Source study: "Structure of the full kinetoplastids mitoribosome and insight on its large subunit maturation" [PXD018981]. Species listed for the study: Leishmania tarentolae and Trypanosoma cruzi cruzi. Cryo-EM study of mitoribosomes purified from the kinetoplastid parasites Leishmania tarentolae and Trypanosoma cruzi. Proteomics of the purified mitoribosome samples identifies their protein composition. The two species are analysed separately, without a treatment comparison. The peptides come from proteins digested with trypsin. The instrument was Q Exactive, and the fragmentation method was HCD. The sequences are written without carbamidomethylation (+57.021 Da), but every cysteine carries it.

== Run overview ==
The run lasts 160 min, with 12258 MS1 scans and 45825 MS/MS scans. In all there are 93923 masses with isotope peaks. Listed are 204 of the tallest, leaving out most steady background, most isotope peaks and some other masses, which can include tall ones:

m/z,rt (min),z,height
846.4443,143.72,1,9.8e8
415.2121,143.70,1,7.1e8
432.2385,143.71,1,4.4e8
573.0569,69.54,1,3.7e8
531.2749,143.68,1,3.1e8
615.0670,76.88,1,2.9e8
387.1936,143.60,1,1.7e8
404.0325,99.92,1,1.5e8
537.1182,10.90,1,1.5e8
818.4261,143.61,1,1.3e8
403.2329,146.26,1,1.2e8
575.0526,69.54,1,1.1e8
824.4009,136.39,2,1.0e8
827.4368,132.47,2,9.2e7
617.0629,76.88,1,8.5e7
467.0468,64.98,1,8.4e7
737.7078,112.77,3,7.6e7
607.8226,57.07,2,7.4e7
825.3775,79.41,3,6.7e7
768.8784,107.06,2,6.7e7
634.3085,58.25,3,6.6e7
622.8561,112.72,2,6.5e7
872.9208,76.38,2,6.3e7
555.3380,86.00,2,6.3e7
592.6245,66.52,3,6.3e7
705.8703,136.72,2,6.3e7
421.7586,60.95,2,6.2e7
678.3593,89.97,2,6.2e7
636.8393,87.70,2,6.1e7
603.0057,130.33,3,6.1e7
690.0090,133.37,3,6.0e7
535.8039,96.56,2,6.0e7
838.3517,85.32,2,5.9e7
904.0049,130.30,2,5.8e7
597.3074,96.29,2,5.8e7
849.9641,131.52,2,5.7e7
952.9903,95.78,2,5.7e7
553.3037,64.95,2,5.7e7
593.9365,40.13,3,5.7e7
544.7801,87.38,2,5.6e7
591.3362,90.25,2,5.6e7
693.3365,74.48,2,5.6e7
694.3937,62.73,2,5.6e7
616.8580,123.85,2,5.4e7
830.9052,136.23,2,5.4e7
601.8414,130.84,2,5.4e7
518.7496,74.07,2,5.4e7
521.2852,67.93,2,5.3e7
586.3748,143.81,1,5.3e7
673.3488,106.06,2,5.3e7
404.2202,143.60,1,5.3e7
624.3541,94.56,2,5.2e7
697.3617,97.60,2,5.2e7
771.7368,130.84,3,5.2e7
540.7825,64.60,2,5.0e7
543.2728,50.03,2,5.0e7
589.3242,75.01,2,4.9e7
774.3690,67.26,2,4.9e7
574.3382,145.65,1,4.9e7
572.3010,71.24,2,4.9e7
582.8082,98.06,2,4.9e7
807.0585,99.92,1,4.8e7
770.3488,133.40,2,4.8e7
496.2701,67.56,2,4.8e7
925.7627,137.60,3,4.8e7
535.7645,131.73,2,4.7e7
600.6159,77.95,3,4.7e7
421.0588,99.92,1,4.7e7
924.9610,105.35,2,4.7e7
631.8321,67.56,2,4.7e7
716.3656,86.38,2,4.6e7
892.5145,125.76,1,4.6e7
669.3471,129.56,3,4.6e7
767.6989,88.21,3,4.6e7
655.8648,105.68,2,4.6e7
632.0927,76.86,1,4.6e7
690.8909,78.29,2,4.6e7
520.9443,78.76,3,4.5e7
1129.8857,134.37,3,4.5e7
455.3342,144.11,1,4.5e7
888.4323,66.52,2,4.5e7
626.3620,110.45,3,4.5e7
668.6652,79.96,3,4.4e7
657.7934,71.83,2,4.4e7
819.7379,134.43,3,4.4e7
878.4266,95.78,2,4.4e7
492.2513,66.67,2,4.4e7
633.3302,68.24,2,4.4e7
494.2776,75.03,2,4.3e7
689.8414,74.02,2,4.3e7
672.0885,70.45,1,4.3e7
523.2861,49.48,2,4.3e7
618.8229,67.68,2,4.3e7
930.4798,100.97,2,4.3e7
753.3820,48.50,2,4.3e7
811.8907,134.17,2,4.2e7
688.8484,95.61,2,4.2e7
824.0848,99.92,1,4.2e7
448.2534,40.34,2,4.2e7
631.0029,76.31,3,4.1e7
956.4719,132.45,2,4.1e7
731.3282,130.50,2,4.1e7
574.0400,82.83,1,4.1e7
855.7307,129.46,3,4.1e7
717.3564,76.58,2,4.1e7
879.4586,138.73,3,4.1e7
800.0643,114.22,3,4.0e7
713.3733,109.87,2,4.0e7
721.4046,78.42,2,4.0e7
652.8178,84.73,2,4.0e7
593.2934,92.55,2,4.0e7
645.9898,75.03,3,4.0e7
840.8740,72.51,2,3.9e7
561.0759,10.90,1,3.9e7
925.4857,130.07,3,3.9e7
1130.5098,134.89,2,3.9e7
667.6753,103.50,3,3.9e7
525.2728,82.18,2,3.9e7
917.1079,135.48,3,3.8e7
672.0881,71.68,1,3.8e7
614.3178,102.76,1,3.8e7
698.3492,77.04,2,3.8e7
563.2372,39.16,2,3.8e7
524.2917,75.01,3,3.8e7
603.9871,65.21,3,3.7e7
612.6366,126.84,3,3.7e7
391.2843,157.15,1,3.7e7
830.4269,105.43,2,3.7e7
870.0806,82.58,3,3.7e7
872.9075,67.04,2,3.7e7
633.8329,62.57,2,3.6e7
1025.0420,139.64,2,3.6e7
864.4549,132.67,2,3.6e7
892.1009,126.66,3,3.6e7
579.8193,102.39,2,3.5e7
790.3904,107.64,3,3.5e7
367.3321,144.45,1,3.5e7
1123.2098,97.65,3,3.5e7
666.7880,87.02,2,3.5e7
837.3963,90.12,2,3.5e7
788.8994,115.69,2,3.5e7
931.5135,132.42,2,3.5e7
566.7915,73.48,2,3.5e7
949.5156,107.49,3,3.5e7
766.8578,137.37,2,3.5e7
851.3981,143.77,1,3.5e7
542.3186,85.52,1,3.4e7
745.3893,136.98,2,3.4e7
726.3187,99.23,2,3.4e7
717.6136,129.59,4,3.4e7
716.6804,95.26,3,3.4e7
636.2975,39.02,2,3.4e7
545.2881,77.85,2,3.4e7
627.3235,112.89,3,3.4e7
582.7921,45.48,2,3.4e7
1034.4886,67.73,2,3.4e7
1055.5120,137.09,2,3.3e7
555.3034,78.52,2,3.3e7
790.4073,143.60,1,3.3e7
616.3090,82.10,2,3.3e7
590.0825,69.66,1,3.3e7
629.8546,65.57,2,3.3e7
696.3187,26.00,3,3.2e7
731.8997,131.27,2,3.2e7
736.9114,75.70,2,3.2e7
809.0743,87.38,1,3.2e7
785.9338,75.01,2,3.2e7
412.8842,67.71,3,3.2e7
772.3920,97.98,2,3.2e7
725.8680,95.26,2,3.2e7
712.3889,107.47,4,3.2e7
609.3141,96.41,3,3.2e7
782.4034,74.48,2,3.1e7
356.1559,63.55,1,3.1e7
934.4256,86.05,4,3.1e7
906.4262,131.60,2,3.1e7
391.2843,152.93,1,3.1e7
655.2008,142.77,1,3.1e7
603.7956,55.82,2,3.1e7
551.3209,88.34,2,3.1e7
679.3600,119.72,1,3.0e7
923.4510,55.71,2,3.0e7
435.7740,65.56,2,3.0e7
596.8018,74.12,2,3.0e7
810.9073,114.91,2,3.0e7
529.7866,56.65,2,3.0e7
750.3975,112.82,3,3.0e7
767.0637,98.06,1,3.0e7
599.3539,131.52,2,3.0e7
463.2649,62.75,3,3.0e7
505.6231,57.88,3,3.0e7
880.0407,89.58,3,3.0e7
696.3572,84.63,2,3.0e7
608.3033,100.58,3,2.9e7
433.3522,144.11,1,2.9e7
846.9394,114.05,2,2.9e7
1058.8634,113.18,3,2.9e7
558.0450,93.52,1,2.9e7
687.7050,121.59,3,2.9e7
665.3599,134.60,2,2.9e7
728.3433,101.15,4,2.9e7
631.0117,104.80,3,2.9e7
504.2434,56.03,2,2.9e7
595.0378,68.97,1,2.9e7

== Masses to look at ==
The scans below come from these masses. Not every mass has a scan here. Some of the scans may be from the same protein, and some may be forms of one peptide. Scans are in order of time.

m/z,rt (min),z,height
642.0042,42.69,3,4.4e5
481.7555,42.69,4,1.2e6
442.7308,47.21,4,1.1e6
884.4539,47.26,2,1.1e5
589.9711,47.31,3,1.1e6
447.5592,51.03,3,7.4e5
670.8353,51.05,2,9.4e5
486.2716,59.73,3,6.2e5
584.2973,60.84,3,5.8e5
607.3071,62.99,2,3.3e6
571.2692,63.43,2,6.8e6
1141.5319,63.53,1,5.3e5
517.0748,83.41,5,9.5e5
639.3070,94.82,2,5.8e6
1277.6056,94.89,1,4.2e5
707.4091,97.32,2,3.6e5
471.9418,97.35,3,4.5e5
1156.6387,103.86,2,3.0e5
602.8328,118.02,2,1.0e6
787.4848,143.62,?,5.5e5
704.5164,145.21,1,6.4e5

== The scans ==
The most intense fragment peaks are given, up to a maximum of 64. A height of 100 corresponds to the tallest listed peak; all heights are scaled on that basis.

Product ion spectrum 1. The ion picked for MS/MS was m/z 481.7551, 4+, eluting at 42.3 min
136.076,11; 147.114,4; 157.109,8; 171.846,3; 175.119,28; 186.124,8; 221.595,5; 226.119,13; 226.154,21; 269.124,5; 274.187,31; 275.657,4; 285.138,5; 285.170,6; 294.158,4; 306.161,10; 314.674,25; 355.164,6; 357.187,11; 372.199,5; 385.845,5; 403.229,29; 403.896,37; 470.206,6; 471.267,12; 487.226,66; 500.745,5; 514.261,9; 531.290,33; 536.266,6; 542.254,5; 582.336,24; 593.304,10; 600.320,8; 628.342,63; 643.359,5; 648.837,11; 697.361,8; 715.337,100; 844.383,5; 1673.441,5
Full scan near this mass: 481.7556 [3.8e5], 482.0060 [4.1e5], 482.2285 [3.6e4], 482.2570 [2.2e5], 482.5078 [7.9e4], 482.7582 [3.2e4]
Peptide call: RQSDLDERAPKPQEVR
Reliability: 99%
From: Uncharacterized protein (LtaPh_2808600, A0A640KKI8)
Labelled peaks: y1 +R at 175.119; y2 +V at 274.187; y3 +E at 403.229; y4 +Q at 531.290; y5 +P at 628.342; y5²⁺ at 314.674; y10³⁺ at 403.896; b2 +RQ at 285.170; b3 +S at 372.199; b4 +D at 487.226; b6 +LD at 715.337; b7 +E at 844.383; b8²⁺ +R at 500.745; b9²⁺ +A at 536.266; b11²⁺ +PK at 648.837; b12²⁺ +P at 697.361; y1-H2O at 157.109; y4-NH3 at 514.261; y5-NH3²⁺ at 306.161; internal-PQ at 226.119; internal-PK at 226.154; internal-PQE at 355.164; internal-ERA at 357.187

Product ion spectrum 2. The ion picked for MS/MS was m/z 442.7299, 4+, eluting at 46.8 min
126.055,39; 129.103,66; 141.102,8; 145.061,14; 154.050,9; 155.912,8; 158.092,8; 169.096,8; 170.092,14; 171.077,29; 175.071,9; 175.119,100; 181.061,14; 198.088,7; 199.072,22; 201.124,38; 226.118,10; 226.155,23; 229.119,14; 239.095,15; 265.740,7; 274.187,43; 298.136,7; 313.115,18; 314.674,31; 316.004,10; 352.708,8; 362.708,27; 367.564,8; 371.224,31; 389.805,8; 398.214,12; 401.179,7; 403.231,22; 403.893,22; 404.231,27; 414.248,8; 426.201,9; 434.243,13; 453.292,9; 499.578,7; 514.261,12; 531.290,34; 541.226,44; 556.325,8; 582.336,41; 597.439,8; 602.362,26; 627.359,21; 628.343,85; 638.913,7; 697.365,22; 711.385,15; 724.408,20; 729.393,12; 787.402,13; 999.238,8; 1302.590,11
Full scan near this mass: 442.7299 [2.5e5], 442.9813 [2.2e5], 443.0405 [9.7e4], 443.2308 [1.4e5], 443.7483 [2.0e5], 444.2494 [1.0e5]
Relative to scan 1, this peptide measures about 156.10 Da lighter. The peaks in common include scan 1's y1, y2, y3, y4, y5, y5²⁺ and y10³⁺.
Peptide call: QSDLDERAPKPQEVR
Reliability: 90%
From: Uncharacterized protein (LtaPh_2808600, A0A640KKI8)
Labelled peaks: y1 +R at 175.119; y2 +V at 274.187; y3 +E at 403.231; y4 +Q at 531.290; y5 +P at 628.343; y5²⁺ at 314.674; y10³⁺ at 403.893; y1-NH3 at 158.092; y4-NH3 at 514.261; b2-H2O at 198.088; b2-NH3 at 199.072; b3-H2O at 313.115; b4-H2O at 426.201; b5-H2O at 541.226; internal-DER at 401.179; internal-RAPK at 453.292; y10³⁺+i at 404.231

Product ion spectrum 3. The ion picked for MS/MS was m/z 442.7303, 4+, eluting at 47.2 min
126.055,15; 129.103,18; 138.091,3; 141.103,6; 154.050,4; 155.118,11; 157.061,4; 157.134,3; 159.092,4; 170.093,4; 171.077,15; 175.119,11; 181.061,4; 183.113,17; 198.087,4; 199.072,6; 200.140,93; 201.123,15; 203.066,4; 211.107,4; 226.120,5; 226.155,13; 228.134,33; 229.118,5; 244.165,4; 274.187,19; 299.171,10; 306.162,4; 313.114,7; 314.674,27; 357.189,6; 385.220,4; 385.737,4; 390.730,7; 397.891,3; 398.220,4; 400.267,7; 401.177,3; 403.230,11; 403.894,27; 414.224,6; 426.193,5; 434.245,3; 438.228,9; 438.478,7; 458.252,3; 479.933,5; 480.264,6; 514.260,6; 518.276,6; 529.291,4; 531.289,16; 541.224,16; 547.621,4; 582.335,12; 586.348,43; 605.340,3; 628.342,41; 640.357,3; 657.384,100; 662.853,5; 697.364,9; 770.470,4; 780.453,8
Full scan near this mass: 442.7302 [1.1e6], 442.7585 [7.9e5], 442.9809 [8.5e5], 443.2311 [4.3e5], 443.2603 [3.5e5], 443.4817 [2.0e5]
The same precursor as scan 2 and at about the same time. The peaks in common include that scan's y1, y2, y3, y4, y5, y5²⁺ and y10³⁺.
Peptide call: QSDLDERAPKPQEVR
Reliability: 99%
From: Uncharacterized protein (LtaPh_2808600, A0A640KKI8)
Labelled peaks: y1 +R at 175.119; y2 +V at 274.187; y3 +E at 403.230; y4 +Q at 531.289; y5 +P at 628.342; y5²⁺ at 314.674; y10²⁺ at 605.340; y10³⁺ at 403.894; y11²⁺ +D at 662.853; y12³⁺ +L at 479.933; y13³⁺ +D at 518.276; y3-H2O at 385.220; y4-NH3 at 514.260; y5-NH3²⁺ at 306.162; b2-H2O at 198.087; b2-NH3 at 199.072; b3-H2O at 313.114; b5-H2O at 541.224; p-H2O⁴⁺ at 438.228; p-NH3⁴⁺ at 438.478; internal-ERA at 357.189; internal-DER at 401.177; y12³⁺+i at 480.264
Further peaks fit a co-eluting peptide: NLAWRPK, 2+, precursor 442.76. Ions: b2 at 228.134; y2 at 244.165; b3 at 299.171; y3 at 400.267; y4 at 586.348; y5 at 657.384; y6 at 770.470

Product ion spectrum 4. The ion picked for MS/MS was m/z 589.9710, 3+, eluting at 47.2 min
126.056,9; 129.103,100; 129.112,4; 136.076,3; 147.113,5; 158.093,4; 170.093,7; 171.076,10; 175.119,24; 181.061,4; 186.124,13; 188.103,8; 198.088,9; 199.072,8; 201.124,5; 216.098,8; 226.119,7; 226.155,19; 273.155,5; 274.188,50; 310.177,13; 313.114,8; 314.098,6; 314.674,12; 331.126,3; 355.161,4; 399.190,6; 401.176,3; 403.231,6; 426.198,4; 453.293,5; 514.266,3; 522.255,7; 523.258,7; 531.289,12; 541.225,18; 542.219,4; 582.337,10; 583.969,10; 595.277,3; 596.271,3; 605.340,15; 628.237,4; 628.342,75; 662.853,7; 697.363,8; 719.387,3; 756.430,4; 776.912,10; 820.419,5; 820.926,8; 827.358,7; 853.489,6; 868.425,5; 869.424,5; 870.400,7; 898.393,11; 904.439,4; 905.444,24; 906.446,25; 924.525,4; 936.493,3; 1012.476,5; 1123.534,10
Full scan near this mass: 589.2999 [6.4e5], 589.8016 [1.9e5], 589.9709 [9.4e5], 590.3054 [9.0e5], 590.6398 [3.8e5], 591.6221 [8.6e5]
The same neutral mass as scan 2, in a different charge state and at about the same time. Recurring here: scan 2's y1, y2, y3, y4, y5 and y5²⁺.
Peptide call: QSDLDERAPKPQEVR
Reliability: 99%
From: Uncharacterized protein (LtaPh_2808600, A0A640KKI8)
Labelled peaks: y1 +R at 175.119; y2 +V at 274.188; y3 +E at 403.231; y4 +Q at 531.289; y5 +P at 628.342; y5²⁺ at 314.674; y6 +K at 756.430; y7 +P at 853.489; y8 +A at 924.525; y10²⁺ +ER at 605.340; y11²⁺ +D at 662.853; y12²⁺ +L at 719.387; y13²⁺ +D at 776.912; y14²⁺ +S at 820.419; b2 +QS at 216.098; b3 +D at 331.126; b9 at 1012.476; y1-NH3 at 158.093; y4-NH3 at 514.266; b2-H2O at 198.088; b2-NH3 at 199.072; b3-H2O at 313.114; b3-NH3 at 314.098; b4-H2O at 426.198; b5-H2O at 541.225; b7-NH3 at 827.358; b8-NH3 at 898.393; b10-NH3 at 1123.534; a2 at 188.103; p-H2O³⁺ at 583.969; internal-PQ at 226.119; internal-PK at 226.155; internal-PQE at 355.161; internal-DER at 401.176; internal-RAPK at 453.293; immonium R at 129.112; y14²⁺+i at 820.926

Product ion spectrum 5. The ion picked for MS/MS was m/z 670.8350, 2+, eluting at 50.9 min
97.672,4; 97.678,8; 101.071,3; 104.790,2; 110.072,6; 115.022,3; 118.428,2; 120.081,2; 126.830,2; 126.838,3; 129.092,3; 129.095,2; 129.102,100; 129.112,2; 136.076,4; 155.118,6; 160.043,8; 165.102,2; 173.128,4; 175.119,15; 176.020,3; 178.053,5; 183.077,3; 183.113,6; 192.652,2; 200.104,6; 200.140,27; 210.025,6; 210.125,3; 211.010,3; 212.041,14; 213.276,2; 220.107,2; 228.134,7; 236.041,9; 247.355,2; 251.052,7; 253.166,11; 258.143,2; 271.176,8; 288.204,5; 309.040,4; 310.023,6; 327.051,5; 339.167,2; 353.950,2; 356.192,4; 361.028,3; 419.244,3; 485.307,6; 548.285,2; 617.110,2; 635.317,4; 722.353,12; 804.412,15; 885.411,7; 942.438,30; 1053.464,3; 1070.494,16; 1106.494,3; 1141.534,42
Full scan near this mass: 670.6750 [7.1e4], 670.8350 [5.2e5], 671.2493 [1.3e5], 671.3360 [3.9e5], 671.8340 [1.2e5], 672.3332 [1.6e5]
Peptide call: AKAQGYSSEMLR
Reliability: 99%
From: Uncharacterized protein (LtaPh_2808600, A0A640KKI8)
Labelled peaks: y1 +R at 175.119; y2 +L at 288.204; y3 +M at 419.244; y4 +E at 548.285; y5 +S at 635.317; y6 +S at 722.353; y7 +Y at 885.411; y8 +G at 942.438; y9 +Q at 1070.494; y10 +A at 1141.534; b2 +AK at 200.140; b3 +A at 271.176; b10 at 1053.464; b2-NH3 at 183.113; b3-H2O at 253.166; internal-AQ at 200.104; immonium Q at 101.071; immonium R at 129.112; immonium Y at 136.076

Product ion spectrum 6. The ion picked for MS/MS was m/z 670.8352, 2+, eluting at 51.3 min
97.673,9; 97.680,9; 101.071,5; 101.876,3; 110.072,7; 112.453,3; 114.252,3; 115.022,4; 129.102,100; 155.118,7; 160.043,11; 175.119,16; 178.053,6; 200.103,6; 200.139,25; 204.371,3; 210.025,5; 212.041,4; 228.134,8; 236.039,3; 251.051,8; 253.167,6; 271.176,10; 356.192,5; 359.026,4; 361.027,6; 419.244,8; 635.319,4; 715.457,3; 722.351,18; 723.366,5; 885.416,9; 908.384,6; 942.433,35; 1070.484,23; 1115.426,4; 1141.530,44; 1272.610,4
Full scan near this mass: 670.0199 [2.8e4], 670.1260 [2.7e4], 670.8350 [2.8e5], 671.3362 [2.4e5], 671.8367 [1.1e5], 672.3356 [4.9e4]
Same precursor as scan 5 and at about the same time. Shared peaks include that scan's y1, y3, y5, y6, y7, y8, y9 and y10.
Peptide call: AKAQGYSSEMLR
Reliability: 99%
From: Uncharacterized protein (LtaPh_2808600, A0A640KKI8)
Labelled peaks: y1 +R at 175.119; y3 +ML at 419.244; y5 +SE at 635.319; y6 +S at 722.351; y7 +Y at 885.416; y8 +G at 942.433; y9 +Q at 1070.484; y10 +A at 1141.530; b2 +AK at 200.139; b3 +A at 271.176; b3-H2O at 253.167; internal-AQ at 200.103; immonium Q at 101.071

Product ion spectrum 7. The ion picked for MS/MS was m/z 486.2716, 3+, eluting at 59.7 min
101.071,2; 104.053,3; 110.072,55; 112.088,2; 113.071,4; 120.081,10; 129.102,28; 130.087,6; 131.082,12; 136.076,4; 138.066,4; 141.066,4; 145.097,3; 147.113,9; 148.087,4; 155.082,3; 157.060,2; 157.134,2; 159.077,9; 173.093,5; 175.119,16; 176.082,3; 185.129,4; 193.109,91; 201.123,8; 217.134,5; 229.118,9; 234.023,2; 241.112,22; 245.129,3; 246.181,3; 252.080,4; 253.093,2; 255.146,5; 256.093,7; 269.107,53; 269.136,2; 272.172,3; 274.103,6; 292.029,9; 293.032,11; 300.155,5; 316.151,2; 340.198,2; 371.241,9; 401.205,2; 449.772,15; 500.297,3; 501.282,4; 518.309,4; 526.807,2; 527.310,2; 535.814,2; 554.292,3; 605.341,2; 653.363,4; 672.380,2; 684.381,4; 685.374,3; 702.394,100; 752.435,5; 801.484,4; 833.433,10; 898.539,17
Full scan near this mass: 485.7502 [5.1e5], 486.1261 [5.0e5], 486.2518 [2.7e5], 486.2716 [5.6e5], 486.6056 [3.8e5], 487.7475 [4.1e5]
Peptide call: ASDLATPGGKVDVVK
Reliability: 99%
From: Uncharacterized protein (LtaPh_2808600, A0A640KKI8)
Labelled peaks: y1 +K at 147.113; y2 +V at 246.181; y8 at 801.484; y9 +P at 898.539; y9²⁺ at 449.772; y10²⁺ +T at 500.297; y11²⁺ +A at 535.814; b2 +AS at 159.077; b3 +D at 274.103; y1-H2O at 129.102; y1-NH3 at 130.087; y11-H2O²⁺ at 526.807; y14-H2O²⁺ at 684.381; b2-H2O at 141.066; b3-H2O at 256.093; a2 at 131.082; y11-H2O²⁺+i at 527.310
Further peaks fit a co-eluting peptide: HMPSPFVR, 2+, precursor 485.75. Ions: y1 at 175.119; b2 at 269.107; y4 at 518.309; y5 at 605.341; y6 at 702.394; y7 at 833.433

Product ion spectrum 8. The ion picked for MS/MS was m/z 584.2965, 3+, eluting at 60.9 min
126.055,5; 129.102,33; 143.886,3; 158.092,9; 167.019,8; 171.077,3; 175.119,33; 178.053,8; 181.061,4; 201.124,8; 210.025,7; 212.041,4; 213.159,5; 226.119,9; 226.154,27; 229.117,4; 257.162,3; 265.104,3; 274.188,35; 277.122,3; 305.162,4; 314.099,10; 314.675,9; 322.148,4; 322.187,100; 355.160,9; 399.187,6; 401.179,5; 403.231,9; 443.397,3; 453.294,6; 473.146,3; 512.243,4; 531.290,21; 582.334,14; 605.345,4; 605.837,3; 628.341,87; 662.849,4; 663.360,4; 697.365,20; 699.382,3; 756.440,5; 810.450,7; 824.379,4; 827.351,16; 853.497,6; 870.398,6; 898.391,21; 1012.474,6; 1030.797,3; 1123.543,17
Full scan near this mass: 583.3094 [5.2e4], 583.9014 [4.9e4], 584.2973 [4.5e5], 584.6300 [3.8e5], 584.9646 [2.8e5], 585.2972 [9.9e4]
Compared with scan 2, the neutral mass is about 17.02 Da lighter. Recurring here: that scan's y1, y2, y3, y4, y5 and y5²⁺.
Peptide call: (-17.03)-QSDLDERAPKPQEVR
Reliability: 99%
From: Uncharacterized protein (LtaPh_2808600, A0A640KKI8)
Labelled peaks: y1 +R at 175.119; y2 +V at 274.188; y3 +E at 403.231; y4 +Q at 531.290; y5 +P at 628.341; y5²⁺ at 314.675; y6 +K at 756.440; y7 +P at 853.497; y10²⁺ +ERA at 605.345; y11²⁺ +D at 662.849; b3 +(-17.03)-QSD at 314.099; b7 at 827.351; b8 +A at 898.391; b10 +PK at 1123.543; y1-NH3 at 158.092; y2-NH3 at 257.162; b2-H2O at 181.061; a2 at 171.077; a8 at 870.398; internal-DL-CO at 201.124; internal-PQ at 226.119; internal-PK at 226.154; internal-DL at 229.117; internal-PQE at 355.160; internal-DER at 401.179; internal-RAPK at 453.294

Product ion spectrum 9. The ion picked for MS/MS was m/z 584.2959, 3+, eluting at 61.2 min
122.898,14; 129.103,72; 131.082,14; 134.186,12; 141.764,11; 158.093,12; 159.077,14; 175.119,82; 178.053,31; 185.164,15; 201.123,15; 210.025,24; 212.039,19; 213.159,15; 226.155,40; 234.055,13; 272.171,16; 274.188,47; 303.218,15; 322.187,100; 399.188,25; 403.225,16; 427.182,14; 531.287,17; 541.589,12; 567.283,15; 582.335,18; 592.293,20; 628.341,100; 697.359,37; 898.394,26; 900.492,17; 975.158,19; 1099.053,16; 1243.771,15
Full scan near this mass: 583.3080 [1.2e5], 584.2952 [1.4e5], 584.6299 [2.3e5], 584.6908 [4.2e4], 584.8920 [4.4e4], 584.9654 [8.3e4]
The same precursor as scan 8 and at about the same time. Recurring here: that scan's b8, y1, y2, y4 and y5.
Peptide call: (-17.03)-QSDLDERAPKPQEVR
Reliability: 99%
From: Uncharacterized protein (LtaPh_2808600, A0A640KKI8)
Labelled peaks: y1 +R at 175.119; y2 +V at 274.188; y4 +QE at 531.287; y5 +P at 628.341; b4 at 427.182; b8 at 898.394; y1-NH3 at 158.093; a4 at 399.188

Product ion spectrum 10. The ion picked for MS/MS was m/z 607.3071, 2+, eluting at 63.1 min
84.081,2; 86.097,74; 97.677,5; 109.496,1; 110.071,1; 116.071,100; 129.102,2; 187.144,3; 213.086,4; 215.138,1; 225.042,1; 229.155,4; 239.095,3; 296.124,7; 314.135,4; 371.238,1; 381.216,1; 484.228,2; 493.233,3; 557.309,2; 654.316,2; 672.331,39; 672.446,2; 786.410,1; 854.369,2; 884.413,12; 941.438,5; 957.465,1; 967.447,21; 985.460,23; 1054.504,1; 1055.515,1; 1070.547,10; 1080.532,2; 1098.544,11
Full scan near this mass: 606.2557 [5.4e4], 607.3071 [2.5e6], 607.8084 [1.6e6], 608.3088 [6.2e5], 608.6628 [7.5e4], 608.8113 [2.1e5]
Peptide call: LTRGEDPDTIP
Reliability: 99%
From: Uncharacterized protein (LtaPh_2808600, A0A640KKI8)
Labelled peaks: y1 +P at 116.071; y2 +I at 229.155; b2 +LT at 215.138; b3 +R at 371.238; b5 +GE at 557.309; b6 +D at 672.331; b8 +PD at 884.413; b9 +T at 985.460; b9²⁺ at 493.233; b10 +I at 1098.544; b6-H2O at 654.316; b9-H2O at 967.447; b9-H2O²⁺ at 484.228; b10-H2O at 1080.532; a2 at 187.144; a9 at 957.465; a10 at 1070.547; internal-DP at 213.086; internal-PDT-H2O at 296.124; internal-PDT at 314.135; immonium L/I at 86.097

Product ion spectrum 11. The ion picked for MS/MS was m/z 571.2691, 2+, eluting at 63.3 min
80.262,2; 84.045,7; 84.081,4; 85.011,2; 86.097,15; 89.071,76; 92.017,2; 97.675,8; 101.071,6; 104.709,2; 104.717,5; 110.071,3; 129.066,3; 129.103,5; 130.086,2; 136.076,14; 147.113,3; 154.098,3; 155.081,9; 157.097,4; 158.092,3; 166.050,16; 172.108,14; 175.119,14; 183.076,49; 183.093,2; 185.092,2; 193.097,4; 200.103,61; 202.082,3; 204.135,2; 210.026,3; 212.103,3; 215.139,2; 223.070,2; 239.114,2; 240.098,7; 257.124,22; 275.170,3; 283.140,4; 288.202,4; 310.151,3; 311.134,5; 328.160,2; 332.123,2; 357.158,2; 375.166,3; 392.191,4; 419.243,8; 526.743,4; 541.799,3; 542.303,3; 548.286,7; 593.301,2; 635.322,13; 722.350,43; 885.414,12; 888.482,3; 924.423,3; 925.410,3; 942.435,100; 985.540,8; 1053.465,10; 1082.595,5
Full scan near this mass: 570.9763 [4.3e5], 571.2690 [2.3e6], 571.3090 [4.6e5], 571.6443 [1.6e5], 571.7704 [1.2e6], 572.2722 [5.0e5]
Against scan 5, this peptide measures about 199.13 Da lighter. The peaks in common include that scan's y1, y2, y3, y4, y5, y6, y7 and y8.
Peptide call: AQGYSSEMLR
Reliability: 99%
From: Uncharacterized protein (LtaPh_2808600, A0A640KKI8)
Labelled peaks: y1 +R at 175.119; y2 +L at 288.202; y3 +M at 419.243; y4 +E at 548.286; y5 +S at 635.322; y6 +S at 722.350; y7 +Y at 885.414; y8 +G at 942.435; b2 +AQ at 200.103; b3 +G at 257.124; y1-NH3 at 158.092; y8-H2O at 924.423; y8-NH3 at 925.410; y9-NH3 at 1053.465; y9-H2O²⁺ at 526.743; b2-NH3 at 183.076; b3-H2O at 239.114; b3-NH3 at 240.098; a2 at 172.108; immonium E-H2O at 84.045; immonium L/I at 86.097; immonium Q at 101.071; immonium Y at 136.076
Further peaks fit a co-eluting peptide: QAGAITSPPAALRSDAGK, 3+, precursor 570.98. Ions: y1 at 147.113; y2 at 204.135; y3 at 275.170; b4 at 328.160; y10 at 985.540; y11 at 1082.595

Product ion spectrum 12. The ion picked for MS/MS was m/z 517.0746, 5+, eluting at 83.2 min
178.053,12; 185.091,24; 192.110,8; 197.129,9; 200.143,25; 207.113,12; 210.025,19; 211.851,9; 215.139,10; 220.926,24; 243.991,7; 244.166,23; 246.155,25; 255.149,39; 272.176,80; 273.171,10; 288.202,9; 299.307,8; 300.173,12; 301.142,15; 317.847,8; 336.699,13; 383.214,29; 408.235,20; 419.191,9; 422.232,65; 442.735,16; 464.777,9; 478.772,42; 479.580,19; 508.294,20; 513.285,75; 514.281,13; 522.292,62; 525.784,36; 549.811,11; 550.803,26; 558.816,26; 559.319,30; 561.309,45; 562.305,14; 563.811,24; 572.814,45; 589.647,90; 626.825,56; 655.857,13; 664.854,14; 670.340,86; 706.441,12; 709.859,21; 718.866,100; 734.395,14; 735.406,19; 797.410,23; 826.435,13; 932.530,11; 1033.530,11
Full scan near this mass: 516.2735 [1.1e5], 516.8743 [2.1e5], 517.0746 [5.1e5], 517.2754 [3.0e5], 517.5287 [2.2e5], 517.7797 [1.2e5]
Peptide call: ARRPSGFALSTPSMAPRPVSMHAR via the M+1 peak
Reliability: 99%
From: Uncharacterized protein (LtaPh_2808600, A0A640KKI8)
Labelled peaks: y2 +AR at 246.155; y3 +H at 383.214; y3²⁺ at 192.110; y5²⁺ +SM at 301.142; y7 +PV at 797.410; y9²⁺ +PR at 525.784; y10²⁺ +A at 561.309; y11²⁺ +M at 626.825; y12²⁺ +S at 670.340; y13²⁺ +P at 718.866; y13³⁺ at 479.580; b8²⁺ at 422.232; b9²⁺ +L at 478.772; b10²⁺ +S at 522.292; b11²⁺ +T at 572.814; b13²⁺ +PS at 664.854; y9-NH3 at 1033.530; y13-H2O²⁺ at 709.859; b8-NH3 at 826.435; b10-H2O²⁺ at 513.285; b11-H2O²⁺ at 563.811; b13-H2O²⁺ at 655.857; internal-PS at 185.091; internal-PV at 197.129

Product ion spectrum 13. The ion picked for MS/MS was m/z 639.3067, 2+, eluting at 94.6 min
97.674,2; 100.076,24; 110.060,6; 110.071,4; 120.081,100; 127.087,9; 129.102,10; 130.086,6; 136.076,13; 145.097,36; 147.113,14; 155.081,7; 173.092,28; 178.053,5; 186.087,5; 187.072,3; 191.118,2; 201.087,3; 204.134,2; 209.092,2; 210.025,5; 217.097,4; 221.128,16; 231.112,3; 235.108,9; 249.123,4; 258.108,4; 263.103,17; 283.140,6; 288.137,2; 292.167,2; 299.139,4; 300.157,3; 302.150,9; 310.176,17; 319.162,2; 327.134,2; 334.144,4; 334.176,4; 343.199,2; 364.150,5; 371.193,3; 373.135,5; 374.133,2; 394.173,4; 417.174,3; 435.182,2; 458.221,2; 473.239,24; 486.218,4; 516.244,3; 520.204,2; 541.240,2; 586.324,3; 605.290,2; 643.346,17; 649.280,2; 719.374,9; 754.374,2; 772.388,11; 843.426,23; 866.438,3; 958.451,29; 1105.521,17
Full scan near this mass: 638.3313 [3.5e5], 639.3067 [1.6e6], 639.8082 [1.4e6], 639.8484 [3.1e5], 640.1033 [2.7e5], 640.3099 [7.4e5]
Peptide call: ATFDAEGIYYK
Reliability: 99%
From: Uncharacterized protein (LtaPh_2808600, A0A640KKI8)
Labelled peaks: y1 +K at 147.113; y2 +Y at 310.176; y3 +Y at 473.239; y4 +I at 586.324; y5 +G at 643.346; y6 +E at 772.388; y7 +A at 843.426; y8 +D at 958.451; y9 +F at 1105.521; b2 +AT at 173.092; y1-H2O at 129.102; y1-NH3 at 130.086; y6-H2O at 754.374; b2-H2O at 155.081; b3-H2O at 302.150; b4-H2O at 417.174; a2 at 145.097; a3 at 292.167; internal-DA at 187.072; internal-AE at 201.087; internal-TF-CO at 221.128; internal-TF-H2O at 231.112; internal-FD-CO at 235.108; internal-TF at 249.123; internal-AEG at 258.108; internal-FD at 263.103; internal-YY-CO at 299.139; internal-EGI at 300.157; internal-YY at 327.134; internal-GIY at 334.176; internal-TFD at 364.150; internal-AEGI at 371.193; internal-DAEG at 373.135; immonium F at 120.081; immonium Y at 136.076

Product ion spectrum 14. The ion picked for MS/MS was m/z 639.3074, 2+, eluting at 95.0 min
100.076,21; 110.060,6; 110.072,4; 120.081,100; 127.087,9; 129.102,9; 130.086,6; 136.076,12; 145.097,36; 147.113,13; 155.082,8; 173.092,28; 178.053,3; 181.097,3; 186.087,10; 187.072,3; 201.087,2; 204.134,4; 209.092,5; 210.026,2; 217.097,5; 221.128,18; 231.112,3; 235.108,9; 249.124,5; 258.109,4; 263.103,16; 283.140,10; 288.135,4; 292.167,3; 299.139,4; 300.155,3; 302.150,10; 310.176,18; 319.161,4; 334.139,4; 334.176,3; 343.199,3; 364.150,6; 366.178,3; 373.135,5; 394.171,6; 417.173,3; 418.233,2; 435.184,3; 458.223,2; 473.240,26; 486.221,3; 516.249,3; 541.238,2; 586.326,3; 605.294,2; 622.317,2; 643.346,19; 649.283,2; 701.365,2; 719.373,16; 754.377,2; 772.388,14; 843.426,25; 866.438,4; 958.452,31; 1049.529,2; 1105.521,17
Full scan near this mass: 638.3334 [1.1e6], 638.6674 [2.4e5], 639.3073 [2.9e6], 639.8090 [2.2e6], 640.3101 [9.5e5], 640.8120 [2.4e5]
Same precursor as scan 13 and at about the same time. The peaks in common include scan 13's y2, y3, y4, y5, y6, y7, y8 and y9.
Peptide call: ATFDAEGIYYK
Reliability: 99%
From: Uncharacterized protein (LtaPh_2808600, A0A640KKI8)
Labelled peaks: y1 +K at 147.113; y2 +Y at 310.176; y3 +Y at 473.240; y4 +I at 586.326; y5 +G at 643.346; y6 +E at 772.388; y7 +A at 843.426; y8 +D at 958.452; y9 +F at 1105.521; b2 +AT at 173.092; b4 +FD at 435.184; y1-H2O at 129.102; y1-NH3 at 130.086; y6-H2O at 754.377; b2-H2O at 155.082; b3-H2O at 302.150; b4-H2O at 417.173; a2 at 145.097; a3 at 292.167; internal-DA at 187.072; internal-AE at 201.087; internal-TF-CO at 221.128; internal-TF-H2O at 231.112; internal-FD-CO at 235.108; internal-TF at 249.124; internal-AEG at 258.109; internal-FD at 263.103; internal-EGI at 300.155; internal-FDA at 334.139; internal-GIY at 334.176; internal-TFD at 364.150; internal-DAEG at 373.135; immonium F at 120.081; immonium Y at 136.076

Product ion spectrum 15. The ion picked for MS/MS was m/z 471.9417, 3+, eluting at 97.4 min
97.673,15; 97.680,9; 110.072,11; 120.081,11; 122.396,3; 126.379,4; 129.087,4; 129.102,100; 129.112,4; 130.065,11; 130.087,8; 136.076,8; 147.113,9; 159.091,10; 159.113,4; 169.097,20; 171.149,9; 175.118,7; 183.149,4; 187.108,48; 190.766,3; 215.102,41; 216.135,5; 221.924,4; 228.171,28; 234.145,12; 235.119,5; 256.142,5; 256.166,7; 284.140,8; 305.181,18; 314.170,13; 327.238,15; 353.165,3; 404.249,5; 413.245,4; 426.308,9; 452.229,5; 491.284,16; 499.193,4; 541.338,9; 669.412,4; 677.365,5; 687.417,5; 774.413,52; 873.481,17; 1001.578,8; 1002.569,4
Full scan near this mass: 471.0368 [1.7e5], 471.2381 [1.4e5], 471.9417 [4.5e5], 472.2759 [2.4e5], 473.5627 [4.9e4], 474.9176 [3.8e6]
Peptide call: VDVVKVPWSVASK
Reliability: 99%
From: Uncharacterized protein (LtaPh_2808600, A0A640KKI8)
Labelled peaks: y1 +K at 147.113; y2 +S at 234.145; y3 +A at 305.181; y4 +V at 404.249; y5 +S at 491.284; y6 +W at 677.365; y7 +P at 774.413; y8 +V at 873.481; y9 +K at 1001.578; b2 +VD at 215.102; b3 +V at 314.170; b4 +V at 413.245; b5 +K at 541.338; y1-H2O at 129.102; y1-NH3 at 130.087; y2-H2O at 216.135; a2 at 187.108; internal-VK at 228.171; internal-PW-CO at 256.142; internal-PW at 284.140; internal-VVK at 327.238; internal-VVKV at 426.308; immonium W at 159.091

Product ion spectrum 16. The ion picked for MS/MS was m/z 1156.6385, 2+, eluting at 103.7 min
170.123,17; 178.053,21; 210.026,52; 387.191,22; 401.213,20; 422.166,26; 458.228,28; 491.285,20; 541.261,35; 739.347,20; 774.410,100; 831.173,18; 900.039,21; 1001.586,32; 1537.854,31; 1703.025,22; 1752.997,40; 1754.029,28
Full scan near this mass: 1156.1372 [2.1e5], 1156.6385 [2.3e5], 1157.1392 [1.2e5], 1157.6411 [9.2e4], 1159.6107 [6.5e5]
Peptide call: ASDLATPGGKVDVVKVPWSVASK via the M+1 peak
Reliability: 90%
From: Uncharacterized protein (LtaPh_2808600, A0A640KKI8)
Labelled peaks: y5 at 491.285; y7 +PW at 774.410; y9 +KV at 1001.586; y17 at 1752.997; b4 at 387.191; b5 +A at 458.228; b16 at 1537.854; b6-H2O at 541.261

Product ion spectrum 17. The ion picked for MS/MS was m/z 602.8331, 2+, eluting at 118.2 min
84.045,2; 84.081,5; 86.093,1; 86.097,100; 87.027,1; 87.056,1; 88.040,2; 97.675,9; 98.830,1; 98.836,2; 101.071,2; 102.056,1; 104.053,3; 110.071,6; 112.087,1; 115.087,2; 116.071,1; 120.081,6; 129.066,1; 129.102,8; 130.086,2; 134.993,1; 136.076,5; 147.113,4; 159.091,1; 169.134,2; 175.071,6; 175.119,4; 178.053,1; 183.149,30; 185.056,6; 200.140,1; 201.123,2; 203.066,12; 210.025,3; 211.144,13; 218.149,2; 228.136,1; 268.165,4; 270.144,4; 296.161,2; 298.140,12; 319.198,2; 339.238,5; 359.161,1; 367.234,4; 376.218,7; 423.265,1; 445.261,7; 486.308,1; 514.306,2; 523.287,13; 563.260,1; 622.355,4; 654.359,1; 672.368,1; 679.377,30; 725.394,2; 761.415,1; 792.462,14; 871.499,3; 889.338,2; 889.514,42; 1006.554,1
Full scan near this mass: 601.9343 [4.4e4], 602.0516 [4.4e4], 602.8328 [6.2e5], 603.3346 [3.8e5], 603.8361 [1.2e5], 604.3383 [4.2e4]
Peptide call: DSLPLGVFGTAK
Reliability: 99%
From: Uncharacterized protein (LtaPh_2808600, A0A640KKI8)
Labelled peaks: y1 +K at 147.113; y2 +A at 218.149; y3 +T at 319.198; y4 +G at 376.218; y5 +F at 523.287; y6 +V at 622.355; y7 +G at 679.377; y8 +L at 792.462; y9 +P at 889.514; y9²⁺ at 445.261; b2 +DS at 203.066; y1-H2O at 129.102; y1-NH3 at 130.086; y2-H2O at 200.140; y2-NH3 at 201.123; y9-H2O at 871.499; b2-H2O at 185.056; b3-H2O at 298.140; a1 at 88.040; a2 at 175.071; internal-LP-CO at 183.149; internal-LP at 211.144; internal-PLG at 268.165; internal-PLGV at 367.234; internal-PLGVF at 514.306; immonium K-NH3 at 84.081; immonium L/I at 86.097; immonium F at 120.081

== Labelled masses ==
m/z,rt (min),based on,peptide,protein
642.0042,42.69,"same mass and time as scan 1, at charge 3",RQSDLDERAPKPQEVR,Uncharacterized protein (A0A640KKI8)
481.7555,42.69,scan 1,RQSDLDERAPKPQEVR,Uncharacterized protein (A0A640KKI8)
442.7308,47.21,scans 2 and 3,QSDLDERAPKPQEVR,Uncharacterized protein (A0A640KKI8)
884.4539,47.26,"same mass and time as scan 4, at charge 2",QSDLDERAPKPQEVR,Uncharacterized protein (A0A640KKI8)
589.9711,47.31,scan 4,QSDLDERAPKPQEVR,Uncharacterized protein (A0A640KKI8)
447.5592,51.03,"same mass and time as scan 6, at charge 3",AKAQGYSSEMLR,Uncharacterized protein (A0A640KKI8)
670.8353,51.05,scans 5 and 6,AKAQGYSSEMLR,Uncharacterized protein (A0A640KKI8)
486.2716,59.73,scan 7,ASDLATPGGKVDVVK,Uncharacterized protein (A0A640KKI8)
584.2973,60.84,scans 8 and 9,(-17.03)-QSDLDERAPKPQEVR,Uncharacterized protein (A0A640KKI8)
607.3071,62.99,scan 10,LTRGEDPDTIP,Uncharacterized protein (A0A640KKI8)
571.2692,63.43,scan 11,AQGYSSEMLR,Uncharacterized protein (A0A640KKI8)
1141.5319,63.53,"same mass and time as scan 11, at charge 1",AQGYSSEMLR,Uncharacterized protein (A0A640KKI8)
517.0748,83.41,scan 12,ARRPSGFALSTPSMAPRPVSMHAR via the M+1 peak,Uncharacterized protein (A0A640KKI8)
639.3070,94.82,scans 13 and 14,ATFDAEGIYYK,Uncharacterized protein (A0A640KKI8)
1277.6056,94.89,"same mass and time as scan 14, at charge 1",ATFDAEGIYYK,Uncharacterized protein (A0A640KKI8)
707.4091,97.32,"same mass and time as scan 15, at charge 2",VDVVKVPWSVASK,Uncharacterized protein (A0A640KKI8)
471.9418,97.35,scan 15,VDVVKVPWSVASK,Uncharacterized protein (A0A640KKI8)
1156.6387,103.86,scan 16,ASDLATPGGKVDVVKVPWSVASK via the M+1 peak,Uncharacterized protein (A0A640KKI8)
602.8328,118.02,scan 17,DSLPLGVFGTAK,Uncharacterized protein (A0A640KKI8)
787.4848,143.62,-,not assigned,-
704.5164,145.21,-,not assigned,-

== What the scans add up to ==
- Scans 1, 2, 3, 4, 5, 6, 7, 8, 9, 10, 11, 12, 13, 14, 15, 16 and 17: 11 peptides of Uncharacterized protein (LtaPh_2808600, A0A640KKI8). These scans cover residues 364-399, 415-425, 428-478 and 486-496 of its 496 residues.